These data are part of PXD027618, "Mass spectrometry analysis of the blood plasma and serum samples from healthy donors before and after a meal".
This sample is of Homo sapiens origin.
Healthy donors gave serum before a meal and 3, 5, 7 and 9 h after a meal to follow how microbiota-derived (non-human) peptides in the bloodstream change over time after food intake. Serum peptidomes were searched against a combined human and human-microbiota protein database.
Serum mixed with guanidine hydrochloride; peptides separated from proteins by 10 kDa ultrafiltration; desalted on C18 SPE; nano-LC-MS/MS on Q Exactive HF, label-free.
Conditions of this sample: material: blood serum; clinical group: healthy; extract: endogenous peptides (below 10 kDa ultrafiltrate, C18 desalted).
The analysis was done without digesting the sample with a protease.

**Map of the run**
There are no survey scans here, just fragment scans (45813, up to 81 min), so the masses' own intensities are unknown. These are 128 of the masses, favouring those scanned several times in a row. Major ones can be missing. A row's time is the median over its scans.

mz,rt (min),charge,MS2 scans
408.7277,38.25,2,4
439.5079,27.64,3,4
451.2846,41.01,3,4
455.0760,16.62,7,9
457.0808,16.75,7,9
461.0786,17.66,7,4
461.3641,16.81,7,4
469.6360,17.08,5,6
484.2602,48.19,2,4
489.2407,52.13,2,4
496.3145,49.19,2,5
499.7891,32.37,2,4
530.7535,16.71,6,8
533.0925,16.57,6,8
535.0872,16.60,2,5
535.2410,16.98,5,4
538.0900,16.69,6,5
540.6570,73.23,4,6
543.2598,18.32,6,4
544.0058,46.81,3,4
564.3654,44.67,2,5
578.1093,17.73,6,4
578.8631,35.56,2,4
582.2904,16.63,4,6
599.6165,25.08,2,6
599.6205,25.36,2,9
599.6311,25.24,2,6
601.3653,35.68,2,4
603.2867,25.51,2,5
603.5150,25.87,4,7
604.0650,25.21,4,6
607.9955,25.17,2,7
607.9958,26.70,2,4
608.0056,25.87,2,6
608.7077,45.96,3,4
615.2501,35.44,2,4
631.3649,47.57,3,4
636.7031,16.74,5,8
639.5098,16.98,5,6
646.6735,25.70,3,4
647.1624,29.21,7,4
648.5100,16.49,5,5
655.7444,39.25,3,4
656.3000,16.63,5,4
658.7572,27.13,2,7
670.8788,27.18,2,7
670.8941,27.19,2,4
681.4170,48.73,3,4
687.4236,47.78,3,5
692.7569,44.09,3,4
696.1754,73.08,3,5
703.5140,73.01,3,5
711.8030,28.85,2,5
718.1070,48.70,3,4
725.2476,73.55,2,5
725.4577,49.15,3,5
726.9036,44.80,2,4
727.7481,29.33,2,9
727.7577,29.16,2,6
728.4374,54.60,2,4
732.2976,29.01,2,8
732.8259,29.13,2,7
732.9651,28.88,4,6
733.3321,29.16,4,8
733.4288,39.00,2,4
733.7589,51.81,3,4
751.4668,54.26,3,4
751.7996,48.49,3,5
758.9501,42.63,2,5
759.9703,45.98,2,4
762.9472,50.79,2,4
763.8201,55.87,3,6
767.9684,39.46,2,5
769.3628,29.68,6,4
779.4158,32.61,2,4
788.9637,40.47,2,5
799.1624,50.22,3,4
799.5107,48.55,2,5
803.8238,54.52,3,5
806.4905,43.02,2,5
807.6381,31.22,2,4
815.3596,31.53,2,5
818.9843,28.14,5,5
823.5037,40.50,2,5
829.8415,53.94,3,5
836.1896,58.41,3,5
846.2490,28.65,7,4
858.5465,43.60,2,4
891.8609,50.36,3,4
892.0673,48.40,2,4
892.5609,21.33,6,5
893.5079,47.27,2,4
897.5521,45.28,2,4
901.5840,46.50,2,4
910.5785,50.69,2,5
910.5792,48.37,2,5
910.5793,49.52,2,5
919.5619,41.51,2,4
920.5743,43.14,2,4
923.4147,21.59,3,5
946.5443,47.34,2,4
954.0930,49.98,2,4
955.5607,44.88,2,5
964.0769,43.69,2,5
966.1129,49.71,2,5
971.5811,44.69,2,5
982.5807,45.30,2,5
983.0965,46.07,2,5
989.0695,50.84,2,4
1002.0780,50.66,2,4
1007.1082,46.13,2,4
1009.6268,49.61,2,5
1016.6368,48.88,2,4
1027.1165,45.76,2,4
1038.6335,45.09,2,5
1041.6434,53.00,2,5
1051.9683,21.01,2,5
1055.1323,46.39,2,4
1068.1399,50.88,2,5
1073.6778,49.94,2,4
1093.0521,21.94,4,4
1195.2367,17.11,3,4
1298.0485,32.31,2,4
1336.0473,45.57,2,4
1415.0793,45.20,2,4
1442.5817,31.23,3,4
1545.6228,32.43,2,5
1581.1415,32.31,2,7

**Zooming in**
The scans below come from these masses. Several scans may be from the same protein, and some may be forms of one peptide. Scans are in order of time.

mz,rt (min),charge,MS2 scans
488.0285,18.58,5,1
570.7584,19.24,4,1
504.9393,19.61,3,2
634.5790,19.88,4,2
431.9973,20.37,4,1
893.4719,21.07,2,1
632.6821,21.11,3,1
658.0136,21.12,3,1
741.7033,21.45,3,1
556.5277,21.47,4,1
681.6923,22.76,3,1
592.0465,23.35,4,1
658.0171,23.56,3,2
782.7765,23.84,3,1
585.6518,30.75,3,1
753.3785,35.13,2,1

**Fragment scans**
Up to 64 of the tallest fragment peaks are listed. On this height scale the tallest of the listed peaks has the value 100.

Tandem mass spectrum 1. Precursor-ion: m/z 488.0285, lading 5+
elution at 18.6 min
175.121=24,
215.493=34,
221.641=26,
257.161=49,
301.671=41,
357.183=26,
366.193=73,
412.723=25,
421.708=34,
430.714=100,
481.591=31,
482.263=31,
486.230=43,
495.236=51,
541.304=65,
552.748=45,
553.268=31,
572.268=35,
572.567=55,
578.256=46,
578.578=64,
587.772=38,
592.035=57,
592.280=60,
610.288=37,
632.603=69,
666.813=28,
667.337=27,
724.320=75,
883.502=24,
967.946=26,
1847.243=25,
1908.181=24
Proposed peptide: AERIAYQRNDDDEEEAARER (confidence 90%)
Protein: Caldesmon (CALD1, Q05682)
Fragment annotation: y7++ at 430.714, b12++ at 724.320, y6++ at 366.193, y15+++ at 632.603, b5 at 541.304, y8++ at 495.236, y14+++ at 578.256, y9++ at 552.748, y8-H2O++ at 486.230, y5++ at 301.671, y7-H2O++ at 421.708, b11++ at 666.813, b3 at 357.183, y1 at 175.121

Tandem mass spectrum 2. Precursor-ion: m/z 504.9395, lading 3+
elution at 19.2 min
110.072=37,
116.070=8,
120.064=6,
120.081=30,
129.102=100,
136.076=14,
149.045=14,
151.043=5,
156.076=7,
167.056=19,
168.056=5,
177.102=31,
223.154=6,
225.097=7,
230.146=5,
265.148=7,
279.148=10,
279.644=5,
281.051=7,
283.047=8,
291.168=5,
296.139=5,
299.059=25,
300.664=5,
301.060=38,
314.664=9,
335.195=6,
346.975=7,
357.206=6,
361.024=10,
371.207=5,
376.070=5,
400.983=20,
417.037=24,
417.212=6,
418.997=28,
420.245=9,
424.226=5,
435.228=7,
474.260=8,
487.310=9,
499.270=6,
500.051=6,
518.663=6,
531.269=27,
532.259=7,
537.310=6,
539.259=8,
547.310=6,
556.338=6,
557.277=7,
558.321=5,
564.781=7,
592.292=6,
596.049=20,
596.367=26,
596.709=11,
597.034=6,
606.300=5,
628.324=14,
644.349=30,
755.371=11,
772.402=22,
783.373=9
Proposed peptide: GFKSHALQLNNRQ (confidence 99%)
Protein: Complement C4-A (C4A, P0C0L4) (or a close relative)
Fragment annotation: imm(H) at 110.072, a2 at 177.102, y5 at 644.349, imm(F) at 120.081, y4 at 531.269, y6 at 772.402, b6 at 628.324, y6-NH3 at 755.371, b5++ at 279.148, b6++ at 314.664, b5-H2O at 539.259, b8++ at 435.228, b5 at 557.277, y9++ at 547.310, y3 at 417.212, precursor-NH3+++ at 499.270, KSHA internal at 424.226, b7++ at 371.207, b5++ 13C at 279.644, SHA internal at 296.139

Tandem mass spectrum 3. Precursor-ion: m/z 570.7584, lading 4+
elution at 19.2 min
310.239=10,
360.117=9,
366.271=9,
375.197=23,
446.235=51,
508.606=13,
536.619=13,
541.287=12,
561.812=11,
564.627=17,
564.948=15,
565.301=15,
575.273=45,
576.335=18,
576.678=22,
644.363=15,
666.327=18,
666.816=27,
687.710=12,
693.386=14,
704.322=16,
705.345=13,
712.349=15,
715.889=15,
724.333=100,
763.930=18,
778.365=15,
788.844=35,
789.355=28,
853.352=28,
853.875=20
Proposed peptide: AERIAYQRNDDDEEEAARE (confidence 90%)
Protein: Caldesmon (CALD1, Q05682)
Fragment annotation: b12++ at 724.333, y4 at 446.235, y5 at 575.273, b13++ at 788.844, b13++ 13C at 789.355, b14++ at 853.352, b11++ at 666.816, y3 at 375.197, y6 at 704.322

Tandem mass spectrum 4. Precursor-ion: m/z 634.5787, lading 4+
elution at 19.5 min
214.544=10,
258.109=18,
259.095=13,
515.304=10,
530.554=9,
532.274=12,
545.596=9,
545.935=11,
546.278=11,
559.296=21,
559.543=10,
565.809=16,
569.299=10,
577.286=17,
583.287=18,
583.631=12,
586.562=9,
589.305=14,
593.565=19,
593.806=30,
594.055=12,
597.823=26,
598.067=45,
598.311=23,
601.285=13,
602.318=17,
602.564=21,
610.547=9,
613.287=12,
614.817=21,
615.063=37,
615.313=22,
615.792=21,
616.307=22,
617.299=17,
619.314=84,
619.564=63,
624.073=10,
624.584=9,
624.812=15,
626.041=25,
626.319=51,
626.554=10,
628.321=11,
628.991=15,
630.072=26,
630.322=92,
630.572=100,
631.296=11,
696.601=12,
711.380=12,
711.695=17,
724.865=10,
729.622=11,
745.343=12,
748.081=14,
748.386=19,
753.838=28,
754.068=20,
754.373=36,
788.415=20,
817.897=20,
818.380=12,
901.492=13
Proposed peptide: RRRGETESEEFEKLKQKQQE (confidence 90%)
Protein: Caldesmon (CALD1, Q05682)
Fragment annotation: precursor-NH3++++ 13C at 630.572, precursor-NH3++++ at 630.322, b12++ at 753.838, precursor-H2O++++ at 630.072, b10++ at 615.792, b13++ at 817.897, b18+++ at 754.068, y6 at 788.415, y2-H2O at 258.109, b14+++ at 583.287, y2-NH3 at 259.095, y7 at 901.492, b14+++ 13C at 583.631, b17+++ at 711.380, y4 at 532.274, b12-NH3++ at 745.343, b13+++ 13C at 545.935, b13+++ 13C2 at 546.278, y8++ at 515.304, b13+++ at 545.596

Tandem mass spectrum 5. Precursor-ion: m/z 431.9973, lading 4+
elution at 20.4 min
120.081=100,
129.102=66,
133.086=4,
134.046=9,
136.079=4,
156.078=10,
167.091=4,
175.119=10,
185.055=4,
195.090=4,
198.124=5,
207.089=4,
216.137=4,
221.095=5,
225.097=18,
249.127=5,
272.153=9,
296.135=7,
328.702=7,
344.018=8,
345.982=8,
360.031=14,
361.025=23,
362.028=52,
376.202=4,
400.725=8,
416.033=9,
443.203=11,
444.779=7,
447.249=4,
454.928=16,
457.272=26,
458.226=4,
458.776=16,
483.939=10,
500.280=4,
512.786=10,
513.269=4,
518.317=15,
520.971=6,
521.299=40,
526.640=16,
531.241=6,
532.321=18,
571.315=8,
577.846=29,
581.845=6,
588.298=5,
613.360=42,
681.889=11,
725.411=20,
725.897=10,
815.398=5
Proposed peptide: FKSHALQLNNRQIR (confidence 99%)
Protein: Complement C4-A (C4A, P0C0L4) (or a close relative)
Fragment annotation: imm(F) at 120.081, y10++ at 613.360, y8++ at 521.299, y9++ at 577.846, y7++ at 457.272, y12++ at 725.411, SH internal at 225.097, y11+++ at 454.928, y13+++ at 526.640, y11++ at 681.889, y12+++ at 483.939, y1 at 175.119, y8-NH3++ at 512.786, y6++ at 400.725, SHA internal at 296.135, KS-H2O internal at 198.124, KS internal at 216.137, SH-H2O internal at 207.089

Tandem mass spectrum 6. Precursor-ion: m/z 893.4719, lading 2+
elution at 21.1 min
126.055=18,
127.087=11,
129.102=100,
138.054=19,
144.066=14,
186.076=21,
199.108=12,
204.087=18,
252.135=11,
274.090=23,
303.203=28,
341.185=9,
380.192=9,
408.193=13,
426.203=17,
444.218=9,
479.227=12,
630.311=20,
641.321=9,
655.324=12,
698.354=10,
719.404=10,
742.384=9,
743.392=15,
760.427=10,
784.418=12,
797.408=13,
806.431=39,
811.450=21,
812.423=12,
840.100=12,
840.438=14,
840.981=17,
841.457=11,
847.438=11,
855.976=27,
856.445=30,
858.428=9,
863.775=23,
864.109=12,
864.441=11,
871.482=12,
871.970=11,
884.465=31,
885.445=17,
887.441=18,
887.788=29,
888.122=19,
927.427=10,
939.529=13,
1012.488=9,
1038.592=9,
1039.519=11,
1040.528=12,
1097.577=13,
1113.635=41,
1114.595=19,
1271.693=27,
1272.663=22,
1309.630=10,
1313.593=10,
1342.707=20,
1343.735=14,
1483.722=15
Proposed peptide: SSPTAAGTPNKETAGLKVG (confidence 90%)
Protein: Caldesmon (CALD1, Q05682)
Fragment annotation: y11 at 1113.635, b17++ at 806.431, precursor-H2O++ at 884.465, y3 at 303.203, b18++ at 855.976, y13 at 1271.693, y14 at 1342.707, b5-H2O at 426.203, y18-H2O++ at 840.981, b16 at 1483.722, b17-H2O++ at 797.408, b8-H2O at 655.324, b18-NH3++ at 847.438, y18-NH3++ at 841.457, b14 at 1313.593, PTAA internal at 341.185, b16++ at 742.384, b11 at 1012.488, b5 at 444.218, PNKETA internal at 641.321

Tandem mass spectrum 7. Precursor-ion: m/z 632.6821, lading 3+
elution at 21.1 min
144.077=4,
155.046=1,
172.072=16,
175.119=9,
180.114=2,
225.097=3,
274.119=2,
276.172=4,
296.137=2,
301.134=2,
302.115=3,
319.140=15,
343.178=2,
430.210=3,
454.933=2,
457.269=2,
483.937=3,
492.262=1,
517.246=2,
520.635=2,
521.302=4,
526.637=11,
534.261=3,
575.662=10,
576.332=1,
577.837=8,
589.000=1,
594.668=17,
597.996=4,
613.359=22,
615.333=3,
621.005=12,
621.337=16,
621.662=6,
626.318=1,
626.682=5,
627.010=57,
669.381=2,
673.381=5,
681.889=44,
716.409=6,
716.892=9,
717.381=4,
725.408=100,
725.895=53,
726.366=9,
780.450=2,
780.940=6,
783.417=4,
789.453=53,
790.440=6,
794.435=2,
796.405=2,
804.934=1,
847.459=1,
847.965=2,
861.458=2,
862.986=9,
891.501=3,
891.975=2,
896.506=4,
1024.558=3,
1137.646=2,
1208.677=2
Relative to scan 5, this peptide measures about 171.06 Da heavier. Shared peaks include that scan's y1, y7++, y8++, y9++, y10++, y11++, y12++ and y13+++.
Proposed peptide: NGFKSHALQLNNRQIR (confidence 99%)
Protein: Complement C4-A (C4A, P0C0L4) (or a close relative)
Fragment annotation: y12++ at 725.408, precursor-NH3+++ at 627.010, y13++ at 789.453, y11++ at 681.889, y10++ at 613.359, y15+++ at 594.668, b2 at 172.072, b3 at 319.140, y13+++ at 526.637, y14+++ at 575.662, y14++ at 862.986, y1 at 175.119, y12-NH3++ at 716.892, y9++ at 577.837, y13-NH3++ at 780.940, y12-H2O++ at 716.409, y11-NH3++ at 673.381, precursor-H2O+++ at 626.682, y7-NH3 at 896.506, y12-NH3++ 13C at 717.381, y6-NH3 at 783.417, a2 at 144.077, FK internal at 276.172, y8++ at 521.302, y15++ at 891.501, SH internal at 225.097, b5 at 534.261, y8-NH3 at 1024.558, b3-NH3 at 302.115, b4-NH3 at 430.210, SHA internal at 296.137, b15++ at 861.458, y13-H2O++ at 780.450, y9-NH3 at 1137.646, b5-NH3 at 517.246, y10-NH3 at 1208.677, y7++ at 457.269, b3-H2O at 301.134, y5-NH3 at 669.381, b14-NH3++ at 796.405, b9++ at 492.262, b2-NH3 at 155.046

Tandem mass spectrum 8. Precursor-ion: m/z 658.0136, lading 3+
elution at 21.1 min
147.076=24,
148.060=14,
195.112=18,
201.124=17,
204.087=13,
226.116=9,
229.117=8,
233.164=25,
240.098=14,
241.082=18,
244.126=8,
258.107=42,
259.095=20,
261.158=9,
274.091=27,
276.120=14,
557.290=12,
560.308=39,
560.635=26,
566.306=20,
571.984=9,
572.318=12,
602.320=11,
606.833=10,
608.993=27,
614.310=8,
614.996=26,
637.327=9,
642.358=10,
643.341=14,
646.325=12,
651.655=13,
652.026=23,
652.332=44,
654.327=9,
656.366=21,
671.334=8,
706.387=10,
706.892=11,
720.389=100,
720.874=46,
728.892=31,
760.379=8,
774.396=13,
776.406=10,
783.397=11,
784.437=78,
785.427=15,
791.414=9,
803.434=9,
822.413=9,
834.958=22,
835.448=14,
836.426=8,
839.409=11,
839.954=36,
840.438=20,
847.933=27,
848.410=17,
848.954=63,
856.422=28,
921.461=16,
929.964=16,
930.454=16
Proposed peptide: IFGGARPREEVVQKEQE (confidence 99%)
Protein: Eukaryotic translation initiation factor 4H (EIF4H, Q15056)
Fragment annotation: b13++ at 720.389, b14++ at 784.437, b15++ at 848.954, precursor-NH3+++ at 652.332, y2-H2O at 258.107, b15-H2O++ at 839.954, y15++ at 856.422, y15-NH3++ at 847.933, a2 at 233.164, b12++ at 656.366, y2-NH3 at 259.095, b15-NH3++ at 840.438, EV-CO internal at 201.124, y16++ at 929.964, y16++ 13C at 930.454, y16-NH3++ at 921.461, y2 at 276.120, y1 at 148.060, b10++ at 557.290, b11++ at 606.833, y10++ at 637.327, b2 at 261.158, EV internal at 229.117, y6 at 760.379

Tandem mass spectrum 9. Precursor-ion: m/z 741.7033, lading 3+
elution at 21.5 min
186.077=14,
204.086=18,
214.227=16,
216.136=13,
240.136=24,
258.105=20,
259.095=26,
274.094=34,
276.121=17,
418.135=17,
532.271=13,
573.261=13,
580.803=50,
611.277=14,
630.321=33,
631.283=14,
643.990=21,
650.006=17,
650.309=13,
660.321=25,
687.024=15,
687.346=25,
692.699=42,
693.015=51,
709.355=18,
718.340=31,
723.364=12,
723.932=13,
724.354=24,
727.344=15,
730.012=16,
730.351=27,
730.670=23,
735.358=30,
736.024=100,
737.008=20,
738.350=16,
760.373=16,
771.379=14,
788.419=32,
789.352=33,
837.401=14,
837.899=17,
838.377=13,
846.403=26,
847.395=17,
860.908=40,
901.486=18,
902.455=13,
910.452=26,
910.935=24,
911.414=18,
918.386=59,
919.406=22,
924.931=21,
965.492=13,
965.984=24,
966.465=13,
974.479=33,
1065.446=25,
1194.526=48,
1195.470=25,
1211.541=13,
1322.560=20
Against scan 4, the neutral mass is about 312.20 Da lighter. Shared peaks include scan 4's y4, y6 and y7.
Proposed peptide: RGETESEEFEKLKQKQQE (confidence 99%)
Protein: Caldesmon (CALD1, Q05682)
Fragment annotation: precursor-NH3+++ at 736.024, b8 at 918.386, b10 at 1194.526, b7 at 789.352, b16++ at 974.479, y6 at 788.419, b12++ at 718.340, y2-NH3 at 259.095, b14++ at 846.403, b15++ at 910.452, b6 at 660.321, b9 at 1065.446, b16-NH3++ at 965.984, b11 at 1322.560, y2-H2O at 258.105, b12-H2O++ at 709.355, y7 at 901.486, b14-NH3++ at 837.899, y2 at 276.121, b14-H2O++ at 837.401, y6-NH3 at 771.379, y4 at 532.271, b5 at 573.261, b16-H2O++ at 965.492

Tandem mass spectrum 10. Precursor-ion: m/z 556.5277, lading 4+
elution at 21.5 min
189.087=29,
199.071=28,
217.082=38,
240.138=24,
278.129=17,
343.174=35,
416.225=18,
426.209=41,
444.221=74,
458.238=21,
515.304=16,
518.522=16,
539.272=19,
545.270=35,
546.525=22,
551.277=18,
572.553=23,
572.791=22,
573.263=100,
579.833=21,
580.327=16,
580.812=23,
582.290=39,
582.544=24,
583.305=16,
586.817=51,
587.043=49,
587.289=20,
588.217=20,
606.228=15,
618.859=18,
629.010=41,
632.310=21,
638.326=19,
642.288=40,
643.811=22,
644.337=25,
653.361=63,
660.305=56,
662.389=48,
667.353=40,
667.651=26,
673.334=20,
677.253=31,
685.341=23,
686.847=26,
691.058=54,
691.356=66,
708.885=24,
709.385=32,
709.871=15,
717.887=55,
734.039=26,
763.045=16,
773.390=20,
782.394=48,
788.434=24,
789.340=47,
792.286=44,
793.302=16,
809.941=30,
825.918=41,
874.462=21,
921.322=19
The same neutral mass as scan 9, at another charge and at about the same time. Recurring here: scan 9's b5, b7 and y6.
Proposed peptide: RGETESEEFEKLKQKQQE (confidence 99%)
Protein: Caldesmon (CALD1, Q05682)
Fragment annotation: b5 at 573.263, b4 at 444.221, y10++ at 653.361, b6 at 660.305, y11++ at 717.887, b13++ at 782.394, b7 at 789.340, b4-H2O at 426.209, y13++ at 825.918, b6-H2O at 642.288, a5 at 545.270, b3 at 343.174, y11-NH3++ at 709.385, y6 at 788.434, y11-H2O++ at 708.885, y9++ at 579.833, a6 at 632.310, b13-H2O++ at 773.390, a4 at 416.225, b5-H2O++ at 278.129, y8++ at 515.304, y9++ 13C at 580.327

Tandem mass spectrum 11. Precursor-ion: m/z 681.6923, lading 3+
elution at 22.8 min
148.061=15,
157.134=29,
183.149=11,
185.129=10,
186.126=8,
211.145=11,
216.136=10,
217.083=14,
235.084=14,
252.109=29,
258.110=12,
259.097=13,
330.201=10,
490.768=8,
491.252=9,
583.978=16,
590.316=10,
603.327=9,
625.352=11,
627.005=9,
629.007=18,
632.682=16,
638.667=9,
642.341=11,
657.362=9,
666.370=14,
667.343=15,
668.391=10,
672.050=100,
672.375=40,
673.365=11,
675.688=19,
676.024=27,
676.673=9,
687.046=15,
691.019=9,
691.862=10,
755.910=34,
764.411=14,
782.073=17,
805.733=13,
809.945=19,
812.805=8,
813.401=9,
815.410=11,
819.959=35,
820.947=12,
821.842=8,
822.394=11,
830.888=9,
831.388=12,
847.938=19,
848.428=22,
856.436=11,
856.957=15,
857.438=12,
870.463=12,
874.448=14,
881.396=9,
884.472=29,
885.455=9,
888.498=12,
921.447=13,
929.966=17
Compared with scan 8, the neutral mass is about 71.04 Da heavier. Shared peaks include scan 8's y1, y15++ and y16++. Shifted by that mass, divided by the ion's charge: scan 8's b11++ to 642.341 (b12++ here), b13++ to 755.910 (b14++ here), b14++ to 819.959 (b15++ here), b15++ to 884.472 (b16++ here).
Proposed peptide: AIFGGARPREEVVQKEQE (confidence 99%)
Protein: Eukaryotic translation initiation factor 4H (EIF4H, Q15056)
Fragment annotation: b15++ at 819.959, b14++ at 755.910, b16++ at 884.472, a2 at 157.134, precursor-NH3+++ at 676.024, y15-NH3++ 13C at 848.428, precursor-H2O+++ at 675.688, y15-NH3++ at 847.938, y16++ at 929.966, y1 at 148.061, y2-NH3 at 259.097, y16-NH3++ at 921.447, y2-H2O at 258.110, b12++ at 642.341, y15++ at 856.436, b7 at 673.365, b13++ at 691.862, b2 at 185.129

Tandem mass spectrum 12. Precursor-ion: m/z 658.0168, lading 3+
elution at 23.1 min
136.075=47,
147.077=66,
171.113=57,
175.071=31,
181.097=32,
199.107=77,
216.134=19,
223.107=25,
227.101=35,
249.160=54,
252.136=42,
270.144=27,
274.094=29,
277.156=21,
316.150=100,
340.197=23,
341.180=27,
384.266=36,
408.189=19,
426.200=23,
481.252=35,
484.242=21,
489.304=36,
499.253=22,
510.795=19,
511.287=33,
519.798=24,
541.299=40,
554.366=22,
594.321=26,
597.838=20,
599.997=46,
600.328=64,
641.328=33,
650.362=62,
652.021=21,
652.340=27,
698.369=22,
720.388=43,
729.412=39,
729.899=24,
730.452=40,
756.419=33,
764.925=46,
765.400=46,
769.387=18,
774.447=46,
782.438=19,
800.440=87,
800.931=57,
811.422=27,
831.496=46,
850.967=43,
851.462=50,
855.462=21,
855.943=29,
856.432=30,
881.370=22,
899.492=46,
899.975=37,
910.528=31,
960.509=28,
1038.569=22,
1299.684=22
Proposed peptide: SSPTAAGTPNKETAGLKVGVS (confidence 99%)
Protein: Caldesmon (CALD1, Q05682)
Fragment annotation: y17++ at 800.440, a2 at 147.077, y19+++ 13C at 600.328, y13++ at 650.362, y17++ 13C at 800.931, y18++ 13C at 851.462, y19+++ at 599.997, y16++ at 764.925, y9 at 831.496, y19++ at 899.492, y15-H2O++ at 720.388, y18++ at 850.967, PTA-H2O internal at 252.136, y8 at 730.452, y15++ at 729.412, KVGV internal at 384.266, y5 at 489.304, PNKETA internal at 641.328, y16-NH3++ at 756.419, b2 at 175.071, b18++ 13C at 856.432, b18++ at 855.943, PTA internal at 270.144, PTAA internal at 341.180, precursor-NH3+++ at 652.340, b5-H2O at 426.200, PNK internal at 340.197, PTAAGT internal at 499.253, precursor-H2O+++ at 652.021

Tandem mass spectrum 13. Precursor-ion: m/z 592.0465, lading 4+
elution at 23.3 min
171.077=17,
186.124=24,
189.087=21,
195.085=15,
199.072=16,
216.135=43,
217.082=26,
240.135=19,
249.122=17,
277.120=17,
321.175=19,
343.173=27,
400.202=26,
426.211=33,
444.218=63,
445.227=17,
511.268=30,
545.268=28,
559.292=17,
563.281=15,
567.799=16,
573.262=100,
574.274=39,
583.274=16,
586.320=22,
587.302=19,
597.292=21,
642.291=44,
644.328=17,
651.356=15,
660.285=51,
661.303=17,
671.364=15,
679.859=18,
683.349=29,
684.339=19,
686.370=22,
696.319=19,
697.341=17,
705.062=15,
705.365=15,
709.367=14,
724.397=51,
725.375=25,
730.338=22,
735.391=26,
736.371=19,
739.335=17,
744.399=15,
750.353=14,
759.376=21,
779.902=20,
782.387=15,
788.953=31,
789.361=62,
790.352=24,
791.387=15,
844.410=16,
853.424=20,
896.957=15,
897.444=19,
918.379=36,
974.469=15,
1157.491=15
Relative to scan 10, the neutral mass is about 142.08 Da heavier. Recurring here: that scan's b3, b4, b5 and b13++. Moved by the same mass, divided by the ion's charge: scan 10's y10++ to 724.397 (y12++ here), y13++ to 896.957 (y15++ here).
Proposed peptide: RGETESEEFEKLKQKQQEAA (confidence 99%)
Protein: Caldesmon (CALD1, Q05682)
Fragment annotation: b5 at 573.262, b4 at 444.218, b6 at 660.285, y12++ at 724.397, b6-H2O at 642.291, b5 13C at 574.274, b8 at 918.379, b4-H2O at 426.211, a5 at 545.268, b3 at 343.173, b19+++ at 759.376, y13-H2O++ at 779.902, y15++ 13C at 897.444, b4 13C at 445.227, b13++ at 782.387, y15++ at 896.957

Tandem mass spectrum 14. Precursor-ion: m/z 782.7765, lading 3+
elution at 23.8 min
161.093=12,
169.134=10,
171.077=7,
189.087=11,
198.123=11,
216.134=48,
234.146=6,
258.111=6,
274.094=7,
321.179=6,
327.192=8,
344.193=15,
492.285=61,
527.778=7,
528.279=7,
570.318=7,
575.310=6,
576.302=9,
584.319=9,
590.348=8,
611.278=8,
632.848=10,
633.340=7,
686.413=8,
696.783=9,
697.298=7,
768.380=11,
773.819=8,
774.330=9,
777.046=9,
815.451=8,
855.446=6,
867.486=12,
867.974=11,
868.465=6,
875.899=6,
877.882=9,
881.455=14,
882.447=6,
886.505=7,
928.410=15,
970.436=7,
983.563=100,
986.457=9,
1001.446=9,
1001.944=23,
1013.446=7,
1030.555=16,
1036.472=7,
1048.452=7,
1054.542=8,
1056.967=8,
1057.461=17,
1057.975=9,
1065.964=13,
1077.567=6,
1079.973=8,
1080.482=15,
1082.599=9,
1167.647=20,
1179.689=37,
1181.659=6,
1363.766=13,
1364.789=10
Proposed peptide: SAKPTKPAASDLPVPAEGVRNIK (confidence 90%)
Protein: Caldesmon (CALD1, Q05682)
Fragment annotation: y9 at 983.563, y9++ at 492.285, y11 at 1179.689, b12 at 1167.647, y20++ at 1030.555, b14 at 1363.766, y17++ at 867.486, y17++ 13C at 867.974, b13++ at 632.848, b14 13C at 1364.789, b12++ at 584.319, y10 at 1082.599, y11++ at 590.348, y6 at 686.413, b11 at 1054.542, y7 at 815.451, y8 at 886.505, b13++ 13C at 633.340, b11++ 13C at 528.279, b11++ at 527.778, b12-H2O++ at 575.310, AEG internal at 258.111, y17++ 13C2 at 868.465

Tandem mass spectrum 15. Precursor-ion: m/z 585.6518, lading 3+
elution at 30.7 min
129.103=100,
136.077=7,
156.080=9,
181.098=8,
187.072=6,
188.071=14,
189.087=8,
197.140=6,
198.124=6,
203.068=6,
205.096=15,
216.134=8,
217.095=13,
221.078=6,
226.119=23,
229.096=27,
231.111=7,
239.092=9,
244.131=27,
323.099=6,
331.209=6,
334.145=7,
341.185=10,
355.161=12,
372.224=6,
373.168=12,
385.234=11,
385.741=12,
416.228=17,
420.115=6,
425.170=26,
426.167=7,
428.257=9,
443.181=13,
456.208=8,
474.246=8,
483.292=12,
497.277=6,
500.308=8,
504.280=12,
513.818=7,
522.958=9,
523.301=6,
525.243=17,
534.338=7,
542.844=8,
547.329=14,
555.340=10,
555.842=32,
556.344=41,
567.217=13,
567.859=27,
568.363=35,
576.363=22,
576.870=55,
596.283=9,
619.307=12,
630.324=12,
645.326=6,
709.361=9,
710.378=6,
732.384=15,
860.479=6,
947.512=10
Proposed peptide: STHQAAIVSKIDSRLE (confidence 90%)
Protein: Caldesmon (CALD1, Q05682)
Fragment annotation: y4-NH3++ at 244.131, b5 at 525.243, y6 at 732.384, y4 at 504.280, y5 at 619.307, y8 at 947.512, y14+++ at 522.958, b7 at 709.361, b6 at 596.283, b2 at 189.087, y8++ at 474.246, y14+++ 13C at 523.301, y7 at 860.479

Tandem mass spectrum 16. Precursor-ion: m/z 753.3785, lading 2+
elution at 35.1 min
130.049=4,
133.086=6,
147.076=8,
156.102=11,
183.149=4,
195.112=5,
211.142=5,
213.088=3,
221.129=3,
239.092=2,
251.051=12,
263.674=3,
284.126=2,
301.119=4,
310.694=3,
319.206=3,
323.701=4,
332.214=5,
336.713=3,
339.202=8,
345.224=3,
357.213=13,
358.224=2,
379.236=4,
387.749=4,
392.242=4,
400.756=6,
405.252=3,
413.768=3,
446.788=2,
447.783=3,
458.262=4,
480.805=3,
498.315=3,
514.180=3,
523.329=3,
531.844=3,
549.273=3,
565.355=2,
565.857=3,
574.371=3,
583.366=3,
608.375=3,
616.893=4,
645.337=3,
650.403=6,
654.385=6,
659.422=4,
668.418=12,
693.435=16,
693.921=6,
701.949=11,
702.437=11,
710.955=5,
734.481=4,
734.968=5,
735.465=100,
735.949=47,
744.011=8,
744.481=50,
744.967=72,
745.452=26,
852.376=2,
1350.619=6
Proposed peptide: DDPDAPLQPVTPLQ (confidence 90%)
Protein: Complement C4-A (C4A, P0C0L4) (or a close relative)
Fragment annotation: y3 at 357.213, y1 at 147.076, y3-H2O at 339.202, y6 at 654.385, y4 at 458.262, y1-NH3 at 130.049, b5 at 514.180, b8 at 852.376

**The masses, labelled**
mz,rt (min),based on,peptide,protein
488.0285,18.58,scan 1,AERIAYQRNDDDEEEAARER,CALD1
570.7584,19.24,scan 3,AERIAYQRNDDDEEEAARE,CALD1
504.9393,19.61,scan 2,GFKSHALQLNNRQ,C4A (or a close relative)
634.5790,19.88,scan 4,RRRGETESEEFEKLKQKQQE,CALD1
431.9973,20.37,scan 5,FKSHALQLNNRQIR,C4A (or a close relative)
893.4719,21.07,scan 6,SSPTAAGTPNKETAGLKVG,CALD1
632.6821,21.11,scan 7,NGFKSHALQLNNRQIR,C4A (or a close relative)
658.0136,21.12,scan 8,IFGGARPREEVVQKEQE,EIF4H
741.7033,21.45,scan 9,RGETESEEFEKLKQKQQE,CALD1
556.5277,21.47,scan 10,RGETESEEFEKLKQKQQE,CALD1
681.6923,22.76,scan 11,AIFGGARPREEVVQKEQE,EIF4H
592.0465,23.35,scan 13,RGETESEEFEKLKQKQQEAA,CALD1
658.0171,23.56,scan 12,SSPTAAGTPNKETAGLKVGVS,CALD1
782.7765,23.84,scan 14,SAKPTKPAASDLPVPAEGVRNIK,CALD1
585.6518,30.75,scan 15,STHQAAIVSKIDSRLE,CALD1
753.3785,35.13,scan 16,DDPDAPLQPVTPLQ,C4A (or a close relative)

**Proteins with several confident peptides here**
- Scans 1, 3, 4, 6, 9, 10, 12, 13, 14 and 15: 9 peptides of Caldesmon (CALD1, Q05682). These scans cover residues 22-41, 541-562, 665-680, 691-713 and 723-743 of its 793 residues.
- Scans 2, 5, 7 and 16: 4 peptides of Complement C4-A (C4A, P0C0L4). These scans cover residues 1337-1352 and 1429-1442 of its 1744 residues. Each could also come from a close relative.
- Scans 8 and 11: 2 peptides of Eukaryotic translation initiation factor 4H (EIF4H, Q15056). These scans cover residues 231-248 of its 248 residues.